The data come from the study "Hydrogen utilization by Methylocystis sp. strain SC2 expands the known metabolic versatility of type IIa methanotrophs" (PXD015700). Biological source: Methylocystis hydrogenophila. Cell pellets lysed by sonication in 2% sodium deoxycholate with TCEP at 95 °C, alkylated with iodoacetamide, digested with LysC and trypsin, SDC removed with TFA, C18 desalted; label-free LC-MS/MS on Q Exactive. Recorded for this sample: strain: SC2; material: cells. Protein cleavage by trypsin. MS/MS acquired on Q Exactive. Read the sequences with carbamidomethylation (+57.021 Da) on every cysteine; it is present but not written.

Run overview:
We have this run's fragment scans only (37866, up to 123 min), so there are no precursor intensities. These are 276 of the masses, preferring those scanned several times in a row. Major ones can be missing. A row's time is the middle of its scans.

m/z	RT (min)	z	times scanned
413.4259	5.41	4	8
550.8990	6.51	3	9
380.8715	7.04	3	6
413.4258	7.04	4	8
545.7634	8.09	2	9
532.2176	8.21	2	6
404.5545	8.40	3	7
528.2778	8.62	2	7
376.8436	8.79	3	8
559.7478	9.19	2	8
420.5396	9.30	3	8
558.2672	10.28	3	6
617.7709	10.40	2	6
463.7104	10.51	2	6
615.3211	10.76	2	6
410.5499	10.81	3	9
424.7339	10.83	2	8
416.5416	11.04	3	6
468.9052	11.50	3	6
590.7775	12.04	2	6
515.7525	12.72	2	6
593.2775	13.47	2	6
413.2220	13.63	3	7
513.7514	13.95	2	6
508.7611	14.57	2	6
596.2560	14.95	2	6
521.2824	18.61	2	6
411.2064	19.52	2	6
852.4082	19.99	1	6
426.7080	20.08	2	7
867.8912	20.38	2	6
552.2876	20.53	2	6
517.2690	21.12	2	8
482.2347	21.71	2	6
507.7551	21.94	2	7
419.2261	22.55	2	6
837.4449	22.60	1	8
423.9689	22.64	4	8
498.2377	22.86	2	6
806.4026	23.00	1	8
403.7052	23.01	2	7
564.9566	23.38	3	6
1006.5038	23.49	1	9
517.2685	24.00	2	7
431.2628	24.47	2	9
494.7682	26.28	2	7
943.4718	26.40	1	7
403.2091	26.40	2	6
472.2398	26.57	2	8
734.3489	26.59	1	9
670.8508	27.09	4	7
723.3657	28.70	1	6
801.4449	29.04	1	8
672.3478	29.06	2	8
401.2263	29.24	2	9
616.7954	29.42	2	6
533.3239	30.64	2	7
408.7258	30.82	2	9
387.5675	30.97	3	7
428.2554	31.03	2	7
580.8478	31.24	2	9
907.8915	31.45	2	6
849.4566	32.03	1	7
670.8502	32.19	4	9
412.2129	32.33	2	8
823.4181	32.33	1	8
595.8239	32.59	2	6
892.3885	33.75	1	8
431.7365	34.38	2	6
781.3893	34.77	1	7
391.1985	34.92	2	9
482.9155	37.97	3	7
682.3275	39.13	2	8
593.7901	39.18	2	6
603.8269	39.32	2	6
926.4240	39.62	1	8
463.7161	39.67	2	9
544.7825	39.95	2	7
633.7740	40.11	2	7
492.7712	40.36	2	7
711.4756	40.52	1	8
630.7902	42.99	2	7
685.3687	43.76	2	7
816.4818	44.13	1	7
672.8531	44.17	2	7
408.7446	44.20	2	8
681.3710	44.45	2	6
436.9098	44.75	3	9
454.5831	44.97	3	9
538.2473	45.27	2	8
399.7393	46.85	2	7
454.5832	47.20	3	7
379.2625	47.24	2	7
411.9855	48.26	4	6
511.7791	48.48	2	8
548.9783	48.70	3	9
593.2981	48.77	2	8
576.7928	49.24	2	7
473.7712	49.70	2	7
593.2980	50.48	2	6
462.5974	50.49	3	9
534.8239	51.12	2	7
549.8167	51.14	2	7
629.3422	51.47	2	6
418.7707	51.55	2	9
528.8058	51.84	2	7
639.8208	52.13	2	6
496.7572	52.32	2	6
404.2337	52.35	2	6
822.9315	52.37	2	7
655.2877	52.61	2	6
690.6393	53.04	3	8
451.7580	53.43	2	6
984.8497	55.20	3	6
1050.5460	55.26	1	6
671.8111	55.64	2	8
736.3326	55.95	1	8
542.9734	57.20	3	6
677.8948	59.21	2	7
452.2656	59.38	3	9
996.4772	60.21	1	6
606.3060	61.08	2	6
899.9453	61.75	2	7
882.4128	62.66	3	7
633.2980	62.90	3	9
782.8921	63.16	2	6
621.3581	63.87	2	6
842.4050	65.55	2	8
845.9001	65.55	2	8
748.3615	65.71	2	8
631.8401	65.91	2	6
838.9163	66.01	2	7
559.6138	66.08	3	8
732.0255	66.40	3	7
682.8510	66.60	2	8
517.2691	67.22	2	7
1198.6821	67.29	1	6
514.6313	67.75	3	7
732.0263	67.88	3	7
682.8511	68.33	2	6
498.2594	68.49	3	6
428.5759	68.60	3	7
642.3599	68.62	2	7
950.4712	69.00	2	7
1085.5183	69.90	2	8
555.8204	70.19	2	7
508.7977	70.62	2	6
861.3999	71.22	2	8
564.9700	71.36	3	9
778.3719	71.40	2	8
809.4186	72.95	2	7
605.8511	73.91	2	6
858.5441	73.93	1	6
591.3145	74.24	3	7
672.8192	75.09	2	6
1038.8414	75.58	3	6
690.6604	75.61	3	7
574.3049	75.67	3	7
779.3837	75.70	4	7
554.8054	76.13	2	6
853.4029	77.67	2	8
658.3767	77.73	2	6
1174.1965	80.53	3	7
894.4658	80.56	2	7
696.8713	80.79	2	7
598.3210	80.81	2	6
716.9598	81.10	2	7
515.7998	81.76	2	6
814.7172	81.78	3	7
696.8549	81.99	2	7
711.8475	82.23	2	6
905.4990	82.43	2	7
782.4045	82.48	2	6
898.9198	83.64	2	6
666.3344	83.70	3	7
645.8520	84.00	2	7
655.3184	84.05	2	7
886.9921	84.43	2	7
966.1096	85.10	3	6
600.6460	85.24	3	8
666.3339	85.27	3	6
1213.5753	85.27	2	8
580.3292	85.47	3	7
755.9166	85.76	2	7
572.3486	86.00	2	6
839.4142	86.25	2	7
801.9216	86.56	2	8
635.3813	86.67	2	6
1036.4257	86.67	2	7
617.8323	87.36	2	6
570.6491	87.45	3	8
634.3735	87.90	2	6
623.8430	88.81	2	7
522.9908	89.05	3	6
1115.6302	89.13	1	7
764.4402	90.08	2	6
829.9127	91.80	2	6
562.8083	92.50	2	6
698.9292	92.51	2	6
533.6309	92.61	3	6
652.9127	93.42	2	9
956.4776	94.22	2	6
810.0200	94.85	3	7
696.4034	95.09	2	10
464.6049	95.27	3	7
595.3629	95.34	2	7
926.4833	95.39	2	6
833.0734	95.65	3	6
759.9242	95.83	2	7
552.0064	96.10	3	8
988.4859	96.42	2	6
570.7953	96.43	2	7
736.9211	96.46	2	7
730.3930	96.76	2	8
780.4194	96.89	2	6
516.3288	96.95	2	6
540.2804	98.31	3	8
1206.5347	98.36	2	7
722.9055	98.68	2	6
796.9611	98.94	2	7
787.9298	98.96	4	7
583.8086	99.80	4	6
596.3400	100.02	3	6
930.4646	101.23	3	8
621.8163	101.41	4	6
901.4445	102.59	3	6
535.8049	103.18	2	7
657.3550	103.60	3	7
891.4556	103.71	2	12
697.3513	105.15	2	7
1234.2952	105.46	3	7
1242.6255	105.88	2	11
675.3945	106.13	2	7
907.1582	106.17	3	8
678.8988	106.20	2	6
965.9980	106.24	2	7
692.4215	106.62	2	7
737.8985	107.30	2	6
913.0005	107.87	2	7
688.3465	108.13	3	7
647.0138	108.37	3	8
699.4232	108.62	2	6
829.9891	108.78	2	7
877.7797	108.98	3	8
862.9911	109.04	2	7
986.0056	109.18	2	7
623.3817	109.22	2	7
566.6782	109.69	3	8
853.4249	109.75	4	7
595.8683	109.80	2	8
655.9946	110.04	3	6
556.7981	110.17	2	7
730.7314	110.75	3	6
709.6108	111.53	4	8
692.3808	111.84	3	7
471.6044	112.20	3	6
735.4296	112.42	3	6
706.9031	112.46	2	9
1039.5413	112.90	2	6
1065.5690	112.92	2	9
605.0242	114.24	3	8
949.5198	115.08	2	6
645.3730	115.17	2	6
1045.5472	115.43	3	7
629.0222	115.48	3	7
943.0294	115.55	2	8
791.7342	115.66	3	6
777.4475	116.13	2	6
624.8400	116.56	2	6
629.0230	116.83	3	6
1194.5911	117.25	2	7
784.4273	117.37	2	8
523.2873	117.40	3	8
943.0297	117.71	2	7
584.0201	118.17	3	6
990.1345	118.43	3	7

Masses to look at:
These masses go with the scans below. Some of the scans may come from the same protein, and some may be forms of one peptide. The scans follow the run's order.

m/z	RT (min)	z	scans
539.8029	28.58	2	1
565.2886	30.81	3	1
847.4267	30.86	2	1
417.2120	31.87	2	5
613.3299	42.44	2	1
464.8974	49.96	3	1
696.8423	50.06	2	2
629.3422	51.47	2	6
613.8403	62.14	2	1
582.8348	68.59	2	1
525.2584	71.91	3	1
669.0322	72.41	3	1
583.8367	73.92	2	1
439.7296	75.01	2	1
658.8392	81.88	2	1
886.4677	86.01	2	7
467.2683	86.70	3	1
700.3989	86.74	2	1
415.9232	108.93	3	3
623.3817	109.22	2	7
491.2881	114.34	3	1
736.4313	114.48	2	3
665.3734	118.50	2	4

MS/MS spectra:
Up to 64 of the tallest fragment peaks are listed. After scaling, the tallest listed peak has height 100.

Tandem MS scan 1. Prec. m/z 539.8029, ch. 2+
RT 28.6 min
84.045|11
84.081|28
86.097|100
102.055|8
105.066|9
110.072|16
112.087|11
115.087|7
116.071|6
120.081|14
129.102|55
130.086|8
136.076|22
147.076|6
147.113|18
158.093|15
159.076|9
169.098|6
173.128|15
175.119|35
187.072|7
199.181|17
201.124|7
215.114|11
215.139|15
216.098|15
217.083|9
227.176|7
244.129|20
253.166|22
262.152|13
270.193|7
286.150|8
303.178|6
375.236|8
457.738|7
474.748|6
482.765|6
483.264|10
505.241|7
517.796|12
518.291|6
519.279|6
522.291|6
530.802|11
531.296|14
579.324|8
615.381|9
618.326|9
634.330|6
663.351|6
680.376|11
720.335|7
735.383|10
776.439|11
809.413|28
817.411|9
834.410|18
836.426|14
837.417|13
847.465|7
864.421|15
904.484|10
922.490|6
Putative IDs:
  RELTAYGIR (75%)
  LREFTSAVR (10%)
  anything else (15%)
The fragments do not clearly separate these candidates.
From: Oxidoreductase (LMG27198_40400, A0A9W6LTW3, Methylocystis echinoides), if the peptide is right
Fragment assignments, assuming the first: {"y1": 175.119, "y5": 579.324, "y6": 680.376, "y8": 922.490, "b2": 286.150, "b8": 904.484, "y1-NH3": 158.093, "y2-H2O": 270.193, "y6-NH3": 663.351, "y7-NH3": 776.439, "b4-NH3": 483.264, "parent-H2O²⁺": 530.802, "parent-NH3²⁺": 531.296, "immonium E-H2O": 84.045, "immonium L/I": 86.097, "immonium E": 102.055, "immonium R-NH3": 112.087, "immonium Y": 136.076}

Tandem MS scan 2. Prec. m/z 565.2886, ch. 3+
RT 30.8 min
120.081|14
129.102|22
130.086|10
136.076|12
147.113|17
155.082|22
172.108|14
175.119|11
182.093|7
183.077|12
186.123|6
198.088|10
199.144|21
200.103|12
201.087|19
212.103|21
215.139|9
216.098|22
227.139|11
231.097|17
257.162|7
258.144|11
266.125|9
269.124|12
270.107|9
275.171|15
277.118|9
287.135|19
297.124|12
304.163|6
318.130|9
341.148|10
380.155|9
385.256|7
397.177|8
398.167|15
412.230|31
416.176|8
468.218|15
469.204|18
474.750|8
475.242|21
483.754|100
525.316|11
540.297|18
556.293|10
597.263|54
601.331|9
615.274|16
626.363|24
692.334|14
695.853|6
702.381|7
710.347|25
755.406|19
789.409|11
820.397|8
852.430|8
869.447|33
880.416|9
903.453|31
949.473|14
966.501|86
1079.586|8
Putative IDs:
  QASQAELPNE(me)SIHQK (45%)
  anything else (55%)
From: Flagellar motor protein MotA (EHO51_00505, A0A3G8M232, Methylocystis rosea), if the peptide is right
Fragment assignments: {"y1": 147.113, "y2": 275.171, "y3": 412.230, "y4": 525.316, "y6": 755.406, "y7": 869.447, "y8": 966.501, "y8²⁺": 483.754, "y9": 1079.586, "y9²⁺": 540.297, "b2": 200.103, "b3": 287.135, "b6": 615.274, "b13²⁺": 710.347, "y1-H2O": 129.102, "y1-NH3": 130.086, "y2-H2O": 257.162, "y2-NH3": 258.144, "y8-NH3": 949.473, "y8-H2O²⁺": 474.750, "y8-NH3²⁺": 475.242, "y12-NH3²⁺": 695.853, "b2-H2O": 182.093, "b2-NH3": 183.077, "b3-H2O": 269.124, "b3-NH3": 270.107, "b4-NH3": 398.167, "b5-H2O": 468.218, "b5-NH3": 469.204, "b6-H2O": 597.263, "a2": 172.108, "internal SQ-H2O": 198.088, "internal AE": 201.087, "internal PN": 212.103, "internal SQ": 216.098, "internal E(me)S": 231.097, "internal HQ": 266.125, "internal SQAE": 416.176, "internal PNE(me)SIH": 692.334}

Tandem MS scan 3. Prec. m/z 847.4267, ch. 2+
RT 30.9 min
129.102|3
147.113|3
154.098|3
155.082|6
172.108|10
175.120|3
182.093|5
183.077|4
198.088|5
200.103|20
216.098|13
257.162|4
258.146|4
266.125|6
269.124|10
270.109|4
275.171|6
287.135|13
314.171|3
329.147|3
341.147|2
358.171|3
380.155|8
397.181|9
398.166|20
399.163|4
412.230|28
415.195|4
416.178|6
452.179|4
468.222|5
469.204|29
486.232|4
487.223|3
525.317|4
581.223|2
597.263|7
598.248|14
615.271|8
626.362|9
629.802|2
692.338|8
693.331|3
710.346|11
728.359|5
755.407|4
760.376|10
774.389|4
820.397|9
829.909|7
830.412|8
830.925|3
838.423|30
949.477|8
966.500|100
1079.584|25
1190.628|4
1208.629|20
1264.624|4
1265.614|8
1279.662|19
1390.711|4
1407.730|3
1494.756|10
Putative IDs:
  QASQAELPNE(me)SIHQK (50%)
  anything else (50%)
From: Flagellar motor protein MotA (EHO51_00505, A0A3G8M232, Methylocystis rosea), if the peptide is right
Fragment assignments: {"y1": 147.113, "y2": 275.171, "y3": 412.230, "y4": 525.317, "y6": 755.407, "y8": 966.500, "y9": 1079.584, "y10": 1208.629, "y11": 1279.662, "y12": 1407.730, "y13": 1494.756, "b2": 200.103, "b3": 287.135, "b4": 415.195, "b5": 486.232, "b6": 615.271, "b7": 728.359, "b13²⁺": 710.346, "y1-H2O": 129.102, "y2-H2O": 257.162, "y2-NH3": 258.146, "y8-NH3": 949.477, "y10-H2O": 1190.628, "y12-NH3": 1390.711, "b2-H2O": 182.093, "b2-NH3": 183.077, "b3-H2O": 269.124, "b3-NH3": 270.109, "b4-H2O": 397.181, "b4-NH3": 398.166, "b5-H2O": 468.222, "b5-NH3": 469.204, "b6-H2O": 597.263, "b6-NH3": 598.248, "b12-H2O": 1264.624, "b12-NH3": 1265.614, "a2": 172.108, "parent-H2O²⁺": 838.423, "internal SQ-H2O": 198.088, "internal SQ": 216.098, "internal HQ": 266.125, "internal AEL": 314.171, "internal QAE": 329.147, "internal ASQA": 358.171, "internal SQAE": 416.178, "internal PNE(me)SIH": 692.338}

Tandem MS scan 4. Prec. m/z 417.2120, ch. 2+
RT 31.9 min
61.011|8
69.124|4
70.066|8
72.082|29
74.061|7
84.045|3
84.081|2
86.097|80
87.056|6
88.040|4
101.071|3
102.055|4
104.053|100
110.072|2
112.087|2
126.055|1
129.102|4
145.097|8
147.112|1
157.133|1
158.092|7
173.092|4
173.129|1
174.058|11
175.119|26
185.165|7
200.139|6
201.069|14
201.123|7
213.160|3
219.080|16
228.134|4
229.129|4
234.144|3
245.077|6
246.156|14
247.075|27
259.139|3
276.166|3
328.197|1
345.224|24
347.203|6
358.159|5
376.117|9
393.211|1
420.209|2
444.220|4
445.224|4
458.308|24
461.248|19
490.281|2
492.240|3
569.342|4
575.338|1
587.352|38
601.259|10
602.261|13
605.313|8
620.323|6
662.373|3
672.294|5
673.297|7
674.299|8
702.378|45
Putative IDs:
  MDELVAR (99%)
From: DUF2267 domain-containing protein (F7D13_16285, A0ABX6EMB4, Methylocystis rosea)
Fragment assignments: {"y1": 175.119, "y2": 246.156, "y3": 345.224, "y4": 458.308, "y5": 587.352, "y6": 702.378, "b2": 247.075, "b3": 376.117, "y1-NH3": 158.092, "y2-NH3": 229.129, "y3-NH3": 328.197, "y5-H2O": 569.342, "a2": 219.080, "internal LV-CO": 185.165, "internal LV": 213.160, "internal DE": 245.077, "internal DEL": 358.159, "immonium V": 72.082, "immonium E-H2O": 84.045, "immonium L/I": 86.097, "immonium D": 88.040, "immonium E": 102.055, "immonium M": 104.053, "immonium R-NH3": 112.087}

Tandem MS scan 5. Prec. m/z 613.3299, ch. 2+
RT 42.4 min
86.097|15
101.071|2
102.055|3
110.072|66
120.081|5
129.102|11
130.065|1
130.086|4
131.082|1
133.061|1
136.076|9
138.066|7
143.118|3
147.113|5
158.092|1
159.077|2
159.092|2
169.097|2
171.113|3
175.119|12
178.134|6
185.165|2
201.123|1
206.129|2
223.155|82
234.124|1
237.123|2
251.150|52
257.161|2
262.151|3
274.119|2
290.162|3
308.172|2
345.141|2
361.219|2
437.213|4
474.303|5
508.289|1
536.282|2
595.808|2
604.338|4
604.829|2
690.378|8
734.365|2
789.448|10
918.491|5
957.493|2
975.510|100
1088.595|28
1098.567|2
Putative IDs:
  HIGEVSELSVR (99%)
From: UvrABC system protein A (uvrA, A0A3G8M435, Methylocystis rosea)
Fragment assignments: {"y1": 175.119, "y3": 361.219, "y4": 474.303, "y6": 690.378, "y7": 789.448, "y8": 918.491, "y9": 975.510, "y10": 1088.595, "b2": 251.150, "b3": 308.172, "b4": 437.213, "b5": 536.282, "y1-NH3": 158.092, "y2-NH3": 257.161, "y9-H2O": 957.493, "b3-H2O": 290.162, "a2": 223.155, "a5": 508.289, "internal IG-CO": 143.118, "internal IG": 171.113, "internal LS": 201.123, "immonium L/I": 86.097, "immonium E": 102.055, "immonium H": 110.072}

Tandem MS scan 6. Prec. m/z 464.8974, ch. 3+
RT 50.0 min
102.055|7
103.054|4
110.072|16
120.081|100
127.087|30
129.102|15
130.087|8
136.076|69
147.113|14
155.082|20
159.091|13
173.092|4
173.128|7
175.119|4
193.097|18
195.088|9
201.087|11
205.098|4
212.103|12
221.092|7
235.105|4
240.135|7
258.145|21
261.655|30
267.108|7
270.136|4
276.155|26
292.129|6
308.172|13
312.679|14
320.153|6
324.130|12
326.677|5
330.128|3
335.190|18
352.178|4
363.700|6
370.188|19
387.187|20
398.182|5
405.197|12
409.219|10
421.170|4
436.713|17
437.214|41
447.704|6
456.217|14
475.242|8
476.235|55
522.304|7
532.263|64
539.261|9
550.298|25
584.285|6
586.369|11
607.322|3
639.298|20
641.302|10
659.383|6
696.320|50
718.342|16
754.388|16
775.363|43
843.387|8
Putative IDs:
  LGHEIFGYAEEK (99%)
From: DUF2267 domain-containing protein (F7D13_16285, A0ABX6EMB4, Methylocystis rosea)
Fragment assignments: {"y1": 147.113, "y2": 276.155, "y3": 405.197, "y4": 476.235, "y5": 639.298, "y5²⁺": 320.153, "y6": 696.320, "y7": 843.387, "b3": 308.172, "b4": 437.214, "b5": 550.298, "b7": 754.388, "y1-H2O": 129.102, "y1-NH3": 130.087, "y2-H2O": 258.145, "y3-H2O": 387.187, "a4": 409.219, "a5": 522.304, "internal AE-CO": 173.092, "internal GY-CO": 193.097, "internal GH": 195.088, "internal AE": 201.087, "internal FG": 205.098, "internal GY": 221.092, "internal HE": 267.108, "internal GYA": 292.129, "internal GHE": 324.130, "internal AEE": 330.128, "internal GYAE": 421.170, "immonium E": 102.055, "immonium H": 110.072, "immonium F": 120.081, "immonium Y": 136.076}
Probably co-isolated: GPGWGGGWR, 2+, precursor 465.22. Ions: b2 155.082, y1 175.119, b3 212.103, b4 398.182, y4 475.242, y5 532.263, y6 718.342, y7 775.363

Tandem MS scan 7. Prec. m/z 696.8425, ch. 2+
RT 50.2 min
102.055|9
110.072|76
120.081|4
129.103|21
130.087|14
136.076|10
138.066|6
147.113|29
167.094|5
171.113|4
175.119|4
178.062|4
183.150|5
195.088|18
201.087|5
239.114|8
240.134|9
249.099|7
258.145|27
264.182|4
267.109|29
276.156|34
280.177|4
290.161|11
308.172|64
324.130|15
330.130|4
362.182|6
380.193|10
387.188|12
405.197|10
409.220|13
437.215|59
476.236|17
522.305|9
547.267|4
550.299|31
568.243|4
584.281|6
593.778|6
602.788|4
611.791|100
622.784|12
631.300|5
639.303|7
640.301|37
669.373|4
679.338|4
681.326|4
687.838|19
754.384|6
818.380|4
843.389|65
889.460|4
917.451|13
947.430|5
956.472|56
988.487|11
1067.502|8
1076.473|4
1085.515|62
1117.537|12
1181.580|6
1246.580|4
Same neutral mass as scan 6, at another charge and at about the same time. Recurring here: scan 6's b5, b7, y1, y2, y3, y4, y5 and y7.
Putative IDs:
  LGHEIFGYAEEK (99%)
From: DUF2267 domain-containing protein (F7D13_16285, A0ABX6EMB4, Methylocystis rosea)
Fragment assignments: {"y1": 147.113, "y2": 276.156, "y3": 405.197, "y4": 476.236, "y5": 639.303, "y7": 843.389, "y8": 956.472, "y9": 1085.515, "y10²⁺": 611.791, "y11²⁺": 640.301, "b2": 171.113, "b3": 308.172, "b4": 437.215, "b5": 550.299, "b7": 754.384, "b8": 917.451, "b9": 988.487, "b10": 1117.537, "b11": 1246.580, "y1-H2O": 129.103, "y1-NH3": 130.087, "y2-H2O": 258.145, "y3-H2O": 387.188, "y9-H2O": 1067.502, "y10-H2O²⁺": 602.788, "y11-H2O²⁺": 631.300, "b3-H2O": 290.161, "a3": 280.177, "a4": 409.220, "a5": 522.305, "a8": 889.460, "parent-H2O²⁺": 687.838, "internal GH-CO": 167.094, "internal GH": 195.088, "internal AE": 201.087, "internal HE-CO": 239.114, "internal HE-H2O": 249.099, "internal HE": 267.109, "internal GHE": 324.130, "internal AEE": 330.130, "internal HEI-H2O": 362.182, "internal HEI": 380.193, "immonium E": 102.055, "immonium H": 110.072, "immonium F": 120.081, "immonium Y": 136.076}

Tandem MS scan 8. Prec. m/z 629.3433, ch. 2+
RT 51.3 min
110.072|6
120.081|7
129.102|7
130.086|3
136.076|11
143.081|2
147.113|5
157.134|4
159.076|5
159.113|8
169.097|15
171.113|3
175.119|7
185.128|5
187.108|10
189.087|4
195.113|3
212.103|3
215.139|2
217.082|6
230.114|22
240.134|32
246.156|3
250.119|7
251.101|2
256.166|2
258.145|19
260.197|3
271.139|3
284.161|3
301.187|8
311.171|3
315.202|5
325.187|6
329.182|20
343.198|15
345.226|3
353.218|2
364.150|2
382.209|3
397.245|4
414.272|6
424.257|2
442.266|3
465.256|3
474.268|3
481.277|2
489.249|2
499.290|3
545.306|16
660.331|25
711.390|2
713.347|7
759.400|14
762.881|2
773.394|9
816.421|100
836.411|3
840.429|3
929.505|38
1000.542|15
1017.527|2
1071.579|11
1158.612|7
Putative IDs:
  VSAALGVDAEVAR (99%)
From: DUF2267 domain-containing protein (F7D13_16285, A0ABX6EMB4, Methylocystis rosea)
Fragment assignments: {"y1": 175.119, "y2": 246.156, "y3": 345.226, "y4": 474.268, "y5": 545.306, "y6": 660.331, "y7": 759.400, "y8": 816.421, "y9": 929.505, "y9²⁺": 465.256, "y10": 1000.542, "y11": 1071.579, "y12": 1158.612, "b2": 187.108, "b3": 258.145, "b4": 329.182, "b5": 442.266, "b6": 499.290, "b2-H2O": 169.097, "b3-H2O": 240.134, "b4-H2O": 311.171, "b5-H2O": 424.257, "b6-H2O": 481.277, "a2": 159.113, "a4": 301.187, "a5": 414.272, "internal AA": 143.081, "internal AL-CO": 157.134, "internal SA": 159.076, "internal LG": 171.113, "internal AL": 185.128, "internal SAA-H2O": 212.103, "internal SAA": 230.114, "internal AAL": 256.166, "internal SAAL": 343.198}

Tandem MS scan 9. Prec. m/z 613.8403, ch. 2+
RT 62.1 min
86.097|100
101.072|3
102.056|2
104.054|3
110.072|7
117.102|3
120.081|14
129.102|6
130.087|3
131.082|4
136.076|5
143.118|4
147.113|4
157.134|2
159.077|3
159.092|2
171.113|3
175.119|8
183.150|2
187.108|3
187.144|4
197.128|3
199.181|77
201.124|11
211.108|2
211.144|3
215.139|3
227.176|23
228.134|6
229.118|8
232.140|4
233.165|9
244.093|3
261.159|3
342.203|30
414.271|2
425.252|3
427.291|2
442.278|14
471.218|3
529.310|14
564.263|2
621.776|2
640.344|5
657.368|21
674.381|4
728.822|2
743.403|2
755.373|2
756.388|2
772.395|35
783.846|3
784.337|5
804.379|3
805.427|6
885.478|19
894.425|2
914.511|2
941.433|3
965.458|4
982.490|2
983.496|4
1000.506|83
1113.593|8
Putative IDs:
  IIDIDQSPIGR (99%)
From: UvrABC system protein A (uvrA, A0A3G8M435, Methylocystis rosea)
Fragment assignments: {"y1": 175.119, "y2": 232.140, "y4": 442.278, "y5": 529.310, "y6": 657.368, "y7": 772.395, "y8": 885.478, "y9": 1000.506, "y10": 1113.593, "b2": 227.176, "b3": 342.203, "y4-NH3": 425.252, "y6-NH3": 640.344, "y7-NH3": 755.373, "y9-H2O": 982.490, "a2": 199.181, "internal IG-CO": 143.118, "internal IG": 171.113, "internal PI-CO": 183.150, "internal ID-CO": 201.124, "internal PI": 211.144, "internal ID": 229.118, "internal DQ": 244.093, "immonium L/I": 86.097, "immonium Q": 101.072}

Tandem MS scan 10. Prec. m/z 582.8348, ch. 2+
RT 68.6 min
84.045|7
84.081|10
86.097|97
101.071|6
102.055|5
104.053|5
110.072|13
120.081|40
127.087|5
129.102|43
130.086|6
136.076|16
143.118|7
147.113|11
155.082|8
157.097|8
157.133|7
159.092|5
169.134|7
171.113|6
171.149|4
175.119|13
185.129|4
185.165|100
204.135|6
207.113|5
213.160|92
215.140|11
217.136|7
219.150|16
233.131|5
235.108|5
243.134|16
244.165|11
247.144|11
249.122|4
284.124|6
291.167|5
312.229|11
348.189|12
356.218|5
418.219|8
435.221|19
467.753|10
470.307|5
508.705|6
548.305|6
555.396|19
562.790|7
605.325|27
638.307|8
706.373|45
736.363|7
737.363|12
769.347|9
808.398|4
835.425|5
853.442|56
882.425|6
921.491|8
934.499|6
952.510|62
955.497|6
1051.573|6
Putative IDs:
  LVVFTGLSGSGK (99%)
From: UvrABC system protein A (uvrA, A0A3G8M435, Methylocystis rosea)
Fragment assignments: {"y1": 147.113, "y2": 204.135, "y3": 291.167, "y4": 348.189, "y5": 435.221, "y6": 548.305, "y7": 605.325, "y8": 706.373, "y9": 853.442, "y10": 952.510, "y11": 1051.573, "b2": 213.160, "b3": 312.229, "y1-H2O": 129.102, "y1-NH3": 130.086, "y9-H2O": 835.425, "y9-H2O²⁺": 418.219, "y10-H2O": 934.499, "y10-H2O²⁺": 467.753, "a2": 185.165, "internal GL-CO": 143.118, "internal GL": 171.113, "internal VF-CO": 219.150, "internal VF": 247.144, "internal FT": 249.122, "immonium K-NH3": 84.081, "immonium L/I": 86.097, "immonium F": 120.081}

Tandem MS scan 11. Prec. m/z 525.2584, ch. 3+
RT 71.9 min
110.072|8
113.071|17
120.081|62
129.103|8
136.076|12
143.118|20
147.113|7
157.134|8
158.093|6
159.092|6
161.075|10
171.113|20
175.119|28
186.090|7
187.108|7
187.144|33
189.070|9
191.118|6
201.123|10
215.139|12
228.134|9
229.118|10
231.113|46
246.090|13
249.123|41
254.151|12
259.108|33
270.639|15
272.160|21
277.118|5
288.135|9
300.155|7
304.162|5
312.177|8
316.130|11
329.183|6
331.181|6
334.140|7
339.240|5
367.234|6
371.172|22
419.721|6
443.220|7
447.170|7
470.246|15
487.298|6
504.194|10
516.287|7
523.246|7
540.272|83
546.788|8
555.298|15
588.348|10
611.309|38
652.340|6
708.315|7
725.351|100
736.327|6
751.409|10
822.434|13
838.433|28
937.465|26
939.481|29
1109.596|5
Putative IDs:
  EFGMGLTINAPMHR (99%)
From: PqqA peptide cyclase (pqqE, A0A3G8M614, Methylocystis rosea)
Fragment assignments: {"y1": 175.119, "y2": 312.177, "y3": 443.220, "y4": 540.272, "y4²⁺": 270.639, "y5": 611.309, "y6": 725.351, "y7": 838.433, "y7²⁺": 419.721, "y8": 939.481, "y8²⁺": 470.246, "y10": 1109.596, "y10²⁺": 555.298, "b2": 277.118, "b3": 334.140, "b7": 736.327, "y1-NH3": 158.093, "y4-NH3": 523.246, "y10-NH3²⁺": 546.788, "b2-H2O": 259.108, "b3-H2O": 316.130, "b4-H2O": 447.170, "b5-H2O": 504.194, "a2": 249.123, "internal GL-CO": 143.118, "internal GM-CO": 161.075, "internal GL": 171.113, "internal LT-CO": 187.144, "internal GM": 189.070, "internal LT": 215.139, "internal IN": 228.134, "internal GMG": 246.090, "internal GLT-H2O": 254.151, "internal GLT": 272.160, "internal TIN": 329.183, "immonium H": 110.072, "immonium F": 120.081}

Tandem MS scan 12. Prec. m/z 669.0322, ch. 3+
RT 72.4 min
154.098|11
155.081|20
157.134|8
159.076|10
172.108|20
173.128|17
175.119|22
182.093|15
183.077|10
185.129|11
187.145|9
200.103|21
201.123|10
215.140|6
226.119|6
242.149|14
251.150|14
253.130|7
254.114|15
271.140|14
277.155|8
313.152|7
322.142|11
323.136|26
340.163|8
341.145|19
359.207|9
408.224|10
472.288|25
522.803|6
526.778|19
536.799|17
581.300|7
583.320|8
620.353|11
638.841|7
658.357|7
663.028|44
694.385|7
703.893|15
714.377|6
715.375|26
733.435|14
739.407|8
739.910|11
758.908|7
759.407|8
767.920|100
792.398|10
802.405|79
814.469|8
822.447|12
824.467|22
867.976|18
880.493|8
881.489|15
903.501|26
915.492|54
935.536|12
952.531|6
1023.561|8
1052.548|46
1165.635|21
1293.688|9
Putative IDs:
  QAASIGALQLHLSGGEPTVR (99%)
From: PqqA peptide cyclase (pqqE, A0A3G8M614, Methylocystis rosea)
Fragment assignments: {"y1": 175.119, "y4": 472.288, "y6": 658.357, "y7": 715.375, "y8": 802.405, "y9": 915.492, "y10": 1052.548, "y10²⁺": 526.778, "y11": 1165.635, "y11²⁺": 583.320, "y12": 1293.688, "y13²⁺": 703.893, "y14²⁺": 739.407, "y15²⁺": 767.920, "y16²⁺": 824.467, "y17²⁺": 867.976, "y18²⁺": 903.501, "b2": 200.103, "b3": 271.140, "y12-NH3²⁺": 638.841, "y15-H2O²⁺": 758.908, "y15-NH3²⁺": 759.407, "b2-H2O": 182.093, "b2-NH3": 183.077, "b3-H2O": 253.130, "b3-NH3": 254.114, "b4-H2O": 340.163, "b4-NH3": 341.145, "b7-H2O": 581.300, "b8-H2O": 694.385, "b9-H2O": 822.447, "b10-H2O": 935.536, "b11-H2O²⁺": 536.799, "a2": 172.108, "parent-H2O³⁺": 663.028, "internal AL-CO": 157.134, "internal AS": 159.076, "internal SI-CO": 173.128, "internal AL": 185.129, "internal SI": 201.123, "internal LQ": 242.149, "internal LH": 251.150, "y14²⁺ iso1": 739.910}

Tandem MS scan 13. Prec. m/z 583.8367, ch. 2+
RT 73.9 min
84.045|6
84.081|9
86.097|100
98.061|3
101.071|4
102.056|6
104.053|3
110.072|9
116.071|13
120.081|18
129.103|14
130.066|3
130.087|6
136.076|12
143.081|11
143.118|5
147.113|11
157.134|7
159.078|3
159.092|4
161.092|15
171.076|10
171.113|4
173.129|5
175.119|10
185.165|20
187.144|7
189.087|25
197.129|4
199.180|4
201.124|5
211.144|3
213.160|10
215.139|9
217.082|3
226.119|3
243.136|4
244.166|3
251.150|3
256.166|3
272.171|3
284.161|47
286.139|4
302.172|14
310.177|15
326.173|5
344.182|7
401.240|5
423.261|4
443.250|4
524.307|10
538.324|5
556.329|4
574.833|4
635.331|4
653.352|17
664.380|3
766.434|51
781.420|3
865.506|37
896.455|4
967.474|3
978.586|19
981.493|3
Putative IDs:
  STLVIETLYK (99%)
From: UvrABC system protein A (uvrA, A0A3G8M435, Methylocystis rosea)
Fragment assignments: {"y1": 147.113, "y2": 310.177, "y3": 423.261, "y4": 524.307, "y5": 653.352, "y6": 766.434, "y7": 865.506, "y8": 978.586, "b2": 189.087, "b3": 302.172, "b4": 401.240, "y1-H2O": 129.103, "y1-NH3": 130.087, "b2-H2O": 171.076, "b3-H2O": 284.161, "a2": 161.092, "parent-H2O²⁺": 574.833, "internal LV-CO": 185.165, "internal TL-CO": 187.144, "internal TL-H2O": 197.129, "internal LV": 213.160, "internal TL": 215.139, "internal IE": 243.136, "internal IET-H2O": 326.173, "internal IET": 344.182, "internal VIET": 443.250, "immonium E-H2O": 84.045, "immonium K-NH3": 84.081, "immonium L/I": 86.097, "immonium E": 102.056, "immonium Y": 136.076}

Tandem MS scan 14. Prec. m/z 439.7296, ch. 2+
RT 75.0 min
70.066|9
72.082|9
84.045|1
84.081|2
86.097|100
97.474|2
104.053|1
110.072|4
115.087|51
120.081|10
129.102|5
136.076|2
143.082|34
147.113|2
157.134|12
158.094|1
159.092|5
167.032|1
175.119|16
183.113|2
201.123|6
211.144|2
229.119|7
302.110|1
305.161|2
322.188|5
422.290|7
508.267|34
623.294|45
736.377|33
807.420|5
Putative IDs:
  AALDWFR (99%)
From: UvrABC system protein A (uvrA, A0A3G8M435, Methylocystis rosea)
Fragment assignments: {"y1": 175.119, "y2": 322.188, "y3": 508.267, "y4": 623.294, "y5": 736.377, "y6": 807.420, "b2": 143.082, "y1-NH3": 158.094, "y2-NH3": 305.161, "a2": 115.087, "internal LD-CO": 201.123, "internal LD": 229.119, "immonium L/I": 86.097, "immonium F": 120.081, "immonium W": 159.092}

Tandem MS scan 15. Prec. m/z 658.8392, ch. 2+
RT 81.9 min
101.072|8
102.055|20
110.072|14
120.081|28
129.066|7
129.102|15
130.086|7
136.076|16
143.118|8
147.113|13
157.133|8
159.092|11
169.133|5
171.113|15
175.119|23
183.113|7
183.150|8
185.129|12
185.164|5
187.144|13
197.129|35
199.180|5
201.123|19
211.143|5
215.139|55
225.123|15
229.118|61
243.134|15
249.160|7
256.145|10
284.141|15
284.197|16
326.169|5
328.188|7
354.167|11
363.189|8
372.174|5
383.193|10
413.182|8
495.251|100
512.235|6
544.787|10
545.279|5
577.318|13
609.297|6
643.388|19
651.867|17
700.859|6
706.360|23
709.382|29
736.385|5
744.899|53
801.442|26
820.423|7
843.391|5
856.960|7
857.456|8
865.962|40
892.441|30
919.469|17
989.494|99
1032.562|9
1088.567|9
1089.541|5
Putative IDs: unassigned

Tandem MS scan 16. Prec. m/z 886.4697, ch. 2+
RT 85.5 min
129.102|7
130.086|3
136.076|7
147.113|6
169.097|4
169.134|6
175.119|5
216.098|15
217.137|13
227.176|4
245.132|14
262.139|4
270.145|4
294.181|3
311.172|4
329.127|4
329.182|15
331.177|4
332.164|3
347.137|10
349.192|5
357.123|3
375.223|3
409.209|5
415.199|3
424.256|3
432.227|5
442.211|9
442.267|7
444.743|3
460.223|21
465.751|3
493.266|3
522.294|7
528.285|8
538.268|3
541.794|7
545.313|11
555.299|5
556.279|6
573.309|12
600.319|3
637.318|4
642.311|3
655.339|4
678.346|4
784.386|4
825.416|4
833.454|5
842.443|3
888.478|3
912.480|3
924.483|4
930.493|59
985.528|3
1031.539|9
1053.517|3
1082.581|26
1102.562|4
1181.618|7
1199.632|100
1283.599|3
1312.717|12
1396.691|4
Putative IDs: no confident match

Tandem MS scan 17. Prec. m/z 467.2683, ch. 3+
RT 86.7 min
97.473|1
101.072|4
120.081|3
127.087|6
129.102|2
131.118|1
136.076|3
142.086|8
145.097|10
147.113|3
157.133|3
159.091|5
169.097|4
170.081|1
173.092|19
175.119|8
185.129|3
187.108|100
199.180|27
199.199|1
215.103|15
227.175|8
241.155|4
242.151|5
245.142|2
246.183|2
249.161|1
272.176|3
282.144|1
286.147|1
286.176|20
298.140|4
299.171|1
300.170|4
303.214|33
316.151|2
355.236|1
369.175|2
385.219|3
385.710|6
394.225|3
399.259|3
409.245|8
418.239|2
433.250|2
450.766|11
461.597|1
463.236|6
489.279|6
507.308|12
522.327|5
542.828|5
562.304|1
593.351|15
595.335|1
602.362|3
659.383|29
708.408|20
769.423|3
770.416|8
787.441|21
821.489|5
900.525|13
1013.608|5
Putative IDs:
  DVTALLQGLADKR (99%)
From: PqqA peptide cyclase (pqqE, A0A3G8M614, Methylocystis rosea)
Fragment assignments: {"y1": 175.119, "y2": 303.214, "y3": 418.239, "y4": 489.279, "y4²⁺": 245.142, "y5": 602.362, "y6": 659.383, "y7": 787.441, "y7²⁺": 394.225, "y8": 900.525, "y8²⁺": 450.766, "y9": 1013.608, "y9²⁺": 507.308, "y10²⁺": 542.828, "y11²⁺": 593.351, "b2": 215.103, "b3": 316.151, "y7-NH3": 770.416, "y7-H2O²⁺": 385.219, "y7-NH3²⁺": 385.710, "b3-H2O": 298.140, "b4-H2O": 369.175, "a2": 187.108, "parent-NH3³⁺": 461.597, "internal TA-CO": 145.097, "internal AL-CO": 157.133, "internal TA": 173.092, "internal AL": 185.129, "internal LL-CO": 199.180, "internal LL": 227.175, "internal LQ": 242.151, "internal TAL": 286.176, "internal LQG": 299.171, "internal LLQ": 355.236, "internal TALL": 399.259, "immonium Q": 101.072}

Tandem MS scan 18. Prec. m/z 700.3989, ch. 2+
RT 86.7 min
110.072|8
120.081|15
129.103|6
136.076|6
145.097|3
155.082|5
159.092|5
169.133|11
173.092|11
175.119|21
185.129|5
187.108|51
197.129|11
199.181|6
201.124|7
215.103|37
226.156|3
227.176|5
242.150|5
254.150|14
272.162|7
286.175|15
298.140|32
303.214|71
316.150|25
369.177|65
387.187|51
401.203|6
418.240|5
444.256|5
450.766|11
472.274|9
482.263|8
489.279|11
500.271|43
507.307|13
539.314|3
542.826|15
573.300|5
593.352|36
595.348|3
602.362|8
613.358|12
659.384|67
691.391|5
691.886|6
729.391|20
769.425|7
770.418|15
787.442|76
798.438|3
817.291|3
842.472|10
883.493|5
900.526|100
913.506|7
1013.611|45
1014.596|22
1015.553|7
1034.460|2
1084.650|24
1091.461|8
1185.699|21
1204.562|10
Same neutral mass as scan 17, at another charge and at about the same time. The peaks in common include scan 17's y6, y7, y8, y8²⁺, y9, y9²⁺, y10²⁺ and y11²⁺.
Putative IDs:
  DVTALLQGLADKR (99%)
From: PqqA peptide cyclase (pqqE, A0A3G8M614, Methylocystis rosea)
Fragment assignments: {"y1": 175.119, "y2": 303.214, "y3": 418.240, "y4": 489.279, "y5": 602.362, "y6": 659.384, "y7": 787.442, "y8": 900.526, "y8²⁺": 450.766, "y9": 1013.611, "y9²⁺": 507.307, "y10": 1084.650, "y10²⁺": 542.826, "y11": 1185.699, "y11²⁺": 593.352, "b2": 215.103, "b3": 316.150, "b4": 387.187, "b5": 500.271, "b6": 613.358, "b8": 798.438, "y7-H2O": 769.425, "y7-NH3": 770.418, "y8-NH3": 883.493, "b3-H2O": 298.140, "b4-H2O": 369.177, "b5-H2O": 482.263, "b6-H2O": 595.348, "a2": 187.108, "a5": 472.274, "parent-H2O²⁺": 691.391, "parent-NH3²⁺": 691.886, "internal TA-CO": 145.097, "internal TA-H2O": 155.082, "internal TA": 173.092, "internal AL": 185.129, "internal LL-CO": 199.181, "internal VT": 201.124, "internal LL": 227.176, "internal LQ": 242.150, "internal VTA-H2O": 254.150, "internal VTA": 272.162, "internal TAL": 286.175}

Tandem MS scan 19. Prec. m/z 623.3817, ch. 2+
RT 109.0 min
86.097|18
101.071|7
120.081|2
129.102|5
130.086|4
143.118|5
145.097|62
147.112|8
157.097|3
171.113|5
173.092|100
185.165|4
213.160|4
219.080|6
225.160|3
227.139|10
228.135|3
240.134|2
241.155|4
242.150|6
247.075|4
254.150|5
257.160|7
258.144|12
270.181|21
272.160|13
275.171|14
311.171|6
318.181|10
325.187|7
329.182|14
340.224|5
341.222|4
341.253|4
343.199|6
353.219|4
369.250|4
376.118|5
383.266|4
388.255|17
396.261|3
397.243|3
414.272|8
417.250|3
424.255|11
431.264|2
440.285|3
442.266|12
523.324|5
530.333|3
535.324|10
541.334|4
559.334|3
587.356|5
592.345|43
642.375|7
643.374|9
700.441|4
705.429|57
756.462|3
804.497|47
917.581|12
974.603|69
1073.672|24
Putative IDs:
  TAVGLVLGFLQK (99%)
From: DUF2267 domain-containing protein (F7D13_16285, A0ABX6EMB4, Methylocystis rosea)
Fragment assignments: {"y1": 147.112, "y2": 275.171, "y3": 388.255, "y4": 535.324, "y5": 592.345, "y6": 705.429, "y6²⁺": 353.219, "y7": 804.497, "y8": 917.581, "y9": 974.603, "y10": 1073.672, "b2": 173.092, "b3": 272.160, "b4": 329.182, "b5": 442.266, "b6": 541.334, "y1-H2O": 129.102, "y1-NH3": 130.086, "y2-H2O": 257.160, "y2-NH3": 258.144, "b3-H2O": 254.150, "b4-H2O": 311.171, "b5-H2O": 424.255, "b6-H2O": 523.324, "a2": 145.097, "a5": 414.272, "internal AV-CO": 143.118, "internal VG": 157.097, "internal AV": 171.113, "internal LV-CO": 185.165, "internal LV": 213.160, "internal AVG": 228.135, "internal LQ": 242.150, "internal VGL": 270.181, "internal LGF": 318.181, "internal VGLV": 369.250, "internal GLVL": 383.266, "internal VLGF": 417.250, "internal LGFL": 431.264, "immonium L/I": 86.097, "immonium Q": 101.071, "immonium F": 120.081}

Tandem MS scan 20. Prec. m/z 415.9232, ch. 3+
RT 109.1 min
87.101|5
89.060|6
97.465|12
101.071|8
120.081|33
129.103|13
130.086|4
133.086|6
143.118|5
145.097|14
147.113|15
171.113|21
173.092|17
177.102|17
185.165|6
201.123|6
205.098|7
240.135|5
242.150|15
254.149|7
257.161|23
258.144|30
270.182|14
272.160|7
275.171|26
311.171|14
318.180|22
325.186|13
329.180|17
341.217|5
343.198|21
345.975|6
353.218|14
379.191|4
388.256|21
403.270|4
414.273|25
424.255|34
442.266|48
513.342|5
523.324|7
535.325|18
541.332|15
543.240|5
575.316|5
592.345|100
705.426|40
Same neutral mass as scan 19, at another charge and at about the same time. The peaks in common include that scan's b6, y1, y2, y3, y4, y5, y6 and y6²⁺.
Putative IDs:
  TAVGLVLGFLQK (99%)
From: DUF2267 domain-containing protein (F7D13_16285, A0ABX6EMB4, Methylocystis rosea)
Fragment assignments: {"y1": 147.113, "y2": 275.171, "y3": 388.256, "y4": 535.325, "y5": 592.345, "y6": 705.426, "y6²⁺": 353.218, "b2": 173.092, "b3": 272.160, "b4": 329.180, "b5": 442.266, "b6": 541.332, "y1-H2O": 129.103, "y1-NH3": 130.086, "y2-H2O": 257.161, "y2-NH3": 258.144, "y5-NH3": 575.316, "b3-H2O": 254.149, "b4-H2O": 311.171, "b5-H2O": 424.255, "b6-H2O": 523.324, "a2": 145.097, "a5": 414.273, "a6": 513.342, "internal AV-CO": 143.118, "internal AV": 171.113, "internal GF-CO": 177.102, "internal GF": 205.098, "internal LQ": 242.150, "internal VGL": 270.182, "internal LGF": 318.180, "internal AVGL": 341.217, "immonium Q": 101.071, "immonium F": 120.081}

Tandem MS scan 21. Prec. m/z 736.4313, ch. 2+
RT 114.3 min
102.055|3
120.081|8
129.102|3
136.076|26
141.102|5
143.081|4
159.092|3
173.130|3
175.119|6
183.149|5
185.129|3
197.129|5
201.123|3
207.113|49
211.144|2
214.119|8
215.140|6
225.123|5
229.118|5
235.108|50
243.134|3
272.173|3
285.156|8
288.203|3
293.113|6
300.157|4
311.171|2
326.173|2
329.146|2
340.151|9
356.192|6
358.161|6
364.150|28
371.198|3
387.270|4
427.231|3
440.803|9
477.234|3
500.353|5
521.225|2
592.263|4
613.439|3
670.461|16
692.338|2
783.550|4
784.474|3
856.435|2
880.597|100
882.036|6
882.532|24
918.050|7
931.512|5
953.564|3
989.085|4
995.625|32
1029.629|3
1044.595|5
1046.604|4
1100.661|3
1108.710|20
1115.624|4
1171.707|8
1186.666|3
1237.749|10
Putative IDs:
  AYELDPIGLIVLR (99%)
From: PqqA peptide cyclase (pqqE, A0A3G8M614, Methylocystis rosea)
Fragment assignments: {"y1": 175.119, "y2": 288.203, "y3": 387.270, "y4": 500.353, "y5": 613.439, "y6": 670.461, "y7": 783.550, "y8": 880.597, "y8²⁺": 440.803, "y9": 995.625, "y10": 1108.710, "y11": 1237.749, "b2": 235.108, "b3": 364.150, "b4": 477.234, "b5": 592.263, "a2": 207.113, "internal PI-CO": 183.149, "internal LD-CO": 201.123, "internal PI": 211.144, "internal EL-CO": 215.140, "internal EL-H2O": 225.123, "internal LD": 229.118, "internal EL": 243.134, "internal YE": 293.113, "internal LDP": 326.173, "internal ELD-H2O": 340.151, "internal ELD": 358.161, "internal YELD": 521.225, "immonium E": 102.055, "immonium Y": 136.076}

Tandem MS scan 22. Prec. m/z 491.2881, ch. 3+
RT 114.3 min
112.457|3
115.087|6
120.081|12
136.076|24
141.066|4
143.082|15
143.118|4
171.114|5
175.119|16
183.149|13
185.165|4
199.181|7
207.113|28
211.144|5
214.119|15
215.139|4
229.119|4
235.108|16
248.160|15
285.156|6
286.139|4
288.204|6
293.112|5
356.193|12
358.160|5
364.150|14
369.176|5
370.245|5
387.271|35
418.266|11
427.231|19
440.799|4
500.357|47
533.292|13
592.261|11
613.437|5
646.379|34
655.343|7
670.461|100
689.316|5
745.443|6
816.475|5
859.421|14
Same neutral mass as scan 21, at another charge and at about the same time. Shared peaks include that scan's b5, y1, y2, y3, y4, y5, y6 and y8²⁺.
Putative IDs:
  AYELDPIGLIVLR (99%)
From: PqqA peptide cyclase (pqqE, A0A3G8M614, Methylocystis rosea)
Fragment assignments: {"y1": 175.119, "y2": 288.204, "y3": 387.271, "y4": 500.357, "y5": 613.437, "y6": 670.461, "y8²⁺": 440.799, "b2": 235.108, "b3": 364.150, "b5": 592.261, "b6": 689.316, "b8": 859.421, "y3-NH3": 370.245, "a2": 207.113, "internal IG-CO": 143.118, "internal IG": 171.114, "internal PI-CO": 183.149, "internal PI": 211.144, "internal LD": 229.119, "internal YE": 293.112, "internal ELD": 358.160, "immonium Y": 136.076}

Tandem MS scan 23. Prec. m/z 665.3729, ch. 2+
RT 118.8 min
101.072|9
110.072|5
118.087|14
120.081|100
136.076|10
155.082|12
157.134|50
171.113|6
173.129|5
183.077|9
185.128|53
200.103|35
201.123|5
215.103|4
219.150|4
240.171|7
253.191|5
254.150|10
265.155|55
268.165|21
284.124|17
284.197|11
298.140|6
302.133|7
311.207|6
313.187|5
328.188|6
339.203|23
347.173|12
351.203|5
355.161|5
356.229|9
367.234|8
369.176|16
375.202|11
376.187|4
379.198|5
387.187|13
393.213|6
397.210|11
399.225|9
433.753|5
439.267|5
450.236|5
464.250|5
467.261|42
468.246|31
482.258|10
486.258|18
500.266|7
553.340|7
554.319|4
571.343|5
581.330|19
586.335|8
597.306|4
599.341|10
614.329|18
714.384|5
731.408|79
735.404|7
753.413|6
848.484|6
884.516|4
Putative IDs:
  AIVDSIPGIAQFV (99%)
From: DUF2267 domain-containing protein (F7D13_16285, A0ABX6EMB4, Methylocystis rosea)
Fragment assignments: {"y1": 118.087, "y2": 265.155, "y3": 393.213, "y4": 464.250, "y7": 731.408, "b2": 185.128, "b3": 284.197, "b4": 399.225, "b5": 486.258, "b6": 599.341, "b8": 753.413, "y3-H2O": 375.202, "y3-NH3": 376.187, "y7-NH3": 714.384, "b5-H2O": 468.246, "b6-H2O": 581.330, "b8-H2O": 735.404, "b9-H2O": 848.484, "a2": 157.134, "a6": 571.343, "internal PG": 155.082, "internal GI": 171.113, "internal SI-CO": 173.129, "internal AQ": 200.103, "internal SI": 201.123, "internal VD": 215.103, "internal IPG": 268.165, "internal VDS-H2O": 284.124, "internal VDS": 302.133, "internal IAQ": 313.187, "internal IVD": 328.188, "internal PGIA": 339.203, "internal AQF": 347.173, "internal PGIAQ": 467.261, "internal PGIAQF": 614.329, "immonium Q": 101.072, "immonium F": 120.081}

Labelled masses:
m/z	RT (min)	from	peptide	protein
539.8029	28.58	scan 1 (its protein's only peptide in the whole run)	RELTAYGIR (uncertain)	Oxidoreductase (A0A9W6LTW3), if the peptide is right (rests on one peptide)
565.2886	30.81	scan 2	QASQAELPNE(me)SIHQK (only a guess)	Flagellar motor protein MotA (A0A3G8M232), if the peptide is right
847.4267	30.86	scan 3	QASQAELPNE(me)SIHQK (uncertain)	Flagellar motor protein MotA (A0A3G8M232), if the peptide is right
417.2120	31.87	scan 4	MDELVAR	DUF2267 domain-containing protein (A0ABX6EMB4)
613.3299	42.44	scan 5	HIGEVSELSVR	uvrA
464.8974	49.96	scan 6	LGHEIFGYAEEK	DUF2267 domain-containing protein (A0ABX6EMB4)
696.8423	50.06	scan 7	LGHEIFGYAEEK	DUF2267 domain-containing protein (A0ABX6EMB4)
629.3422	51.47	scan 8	VSAALGVDAEVAR	DUF2267 domain-containing protein (A0ABX6EMB4)
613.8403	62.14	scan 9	IIDIDQSPIGR	uvrA
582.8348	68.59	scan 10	LVVFTGLSGSGK	uvrA
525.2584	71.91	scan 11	EFGMGLTINAPMHR	pqqE
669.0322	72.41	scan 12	QAASIGALQLHLSGGEPTVR	pqqE
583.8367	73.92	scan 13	STLVIETLYK	uvrA
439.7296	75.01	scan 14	AALDWFR	uvrA
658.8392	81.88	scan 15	unlabelled	-
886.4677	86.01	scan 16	unlabelled	-
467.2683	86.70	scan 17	DVTALLQGLADKR	pqqE
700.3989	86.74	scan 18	DVTALLQGLADKR	pqqE
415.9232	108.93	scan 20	TAVGLVLGFLQK	DUF2267 domain-containing protein (A0ABX6EMB4)
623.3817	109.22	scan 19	TAVGLVLGFLQK	DUF2267 domain-containing protein (A0ABX6EMB4)
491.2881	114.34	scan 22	AYELDPIGLIVLR	pqqE
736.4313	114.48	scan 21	AYELDPIGLIVLR	pqqE
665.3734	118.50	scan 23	AIVDSIPGIAQFV	DUF2267 domain-containing protein (A0ABX6EMB4)

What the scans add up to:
- Scans 4, 6, 7, 8, 19, 20 and 23: 5 peptides of DUF2267 domain-containing protein (F7D13_16285, A0ABX6EMB4, Methylocystis rosea). These scans cover residues 1-32, 96-107 and 115-127 of its 127 residues.
- Scans 5, 9, 10, 13 and 14: 5 peptides of UvrABC system protein A (uvrA, A0A3G8M435, Methylocystis rosea). These scans cover residues 45-56, 466-483, 688-697 and 725-735 of its 1000 residues.
- Scans 11, 12, 17, 18, 21 and 22: 4 peptides of PqqA peptide cyclase (pqqE, A0A3G8M614, Methylocystis rosea). These scans cover residues 42-54, 83-95, 165-184 and 260-273 of its 490 residues.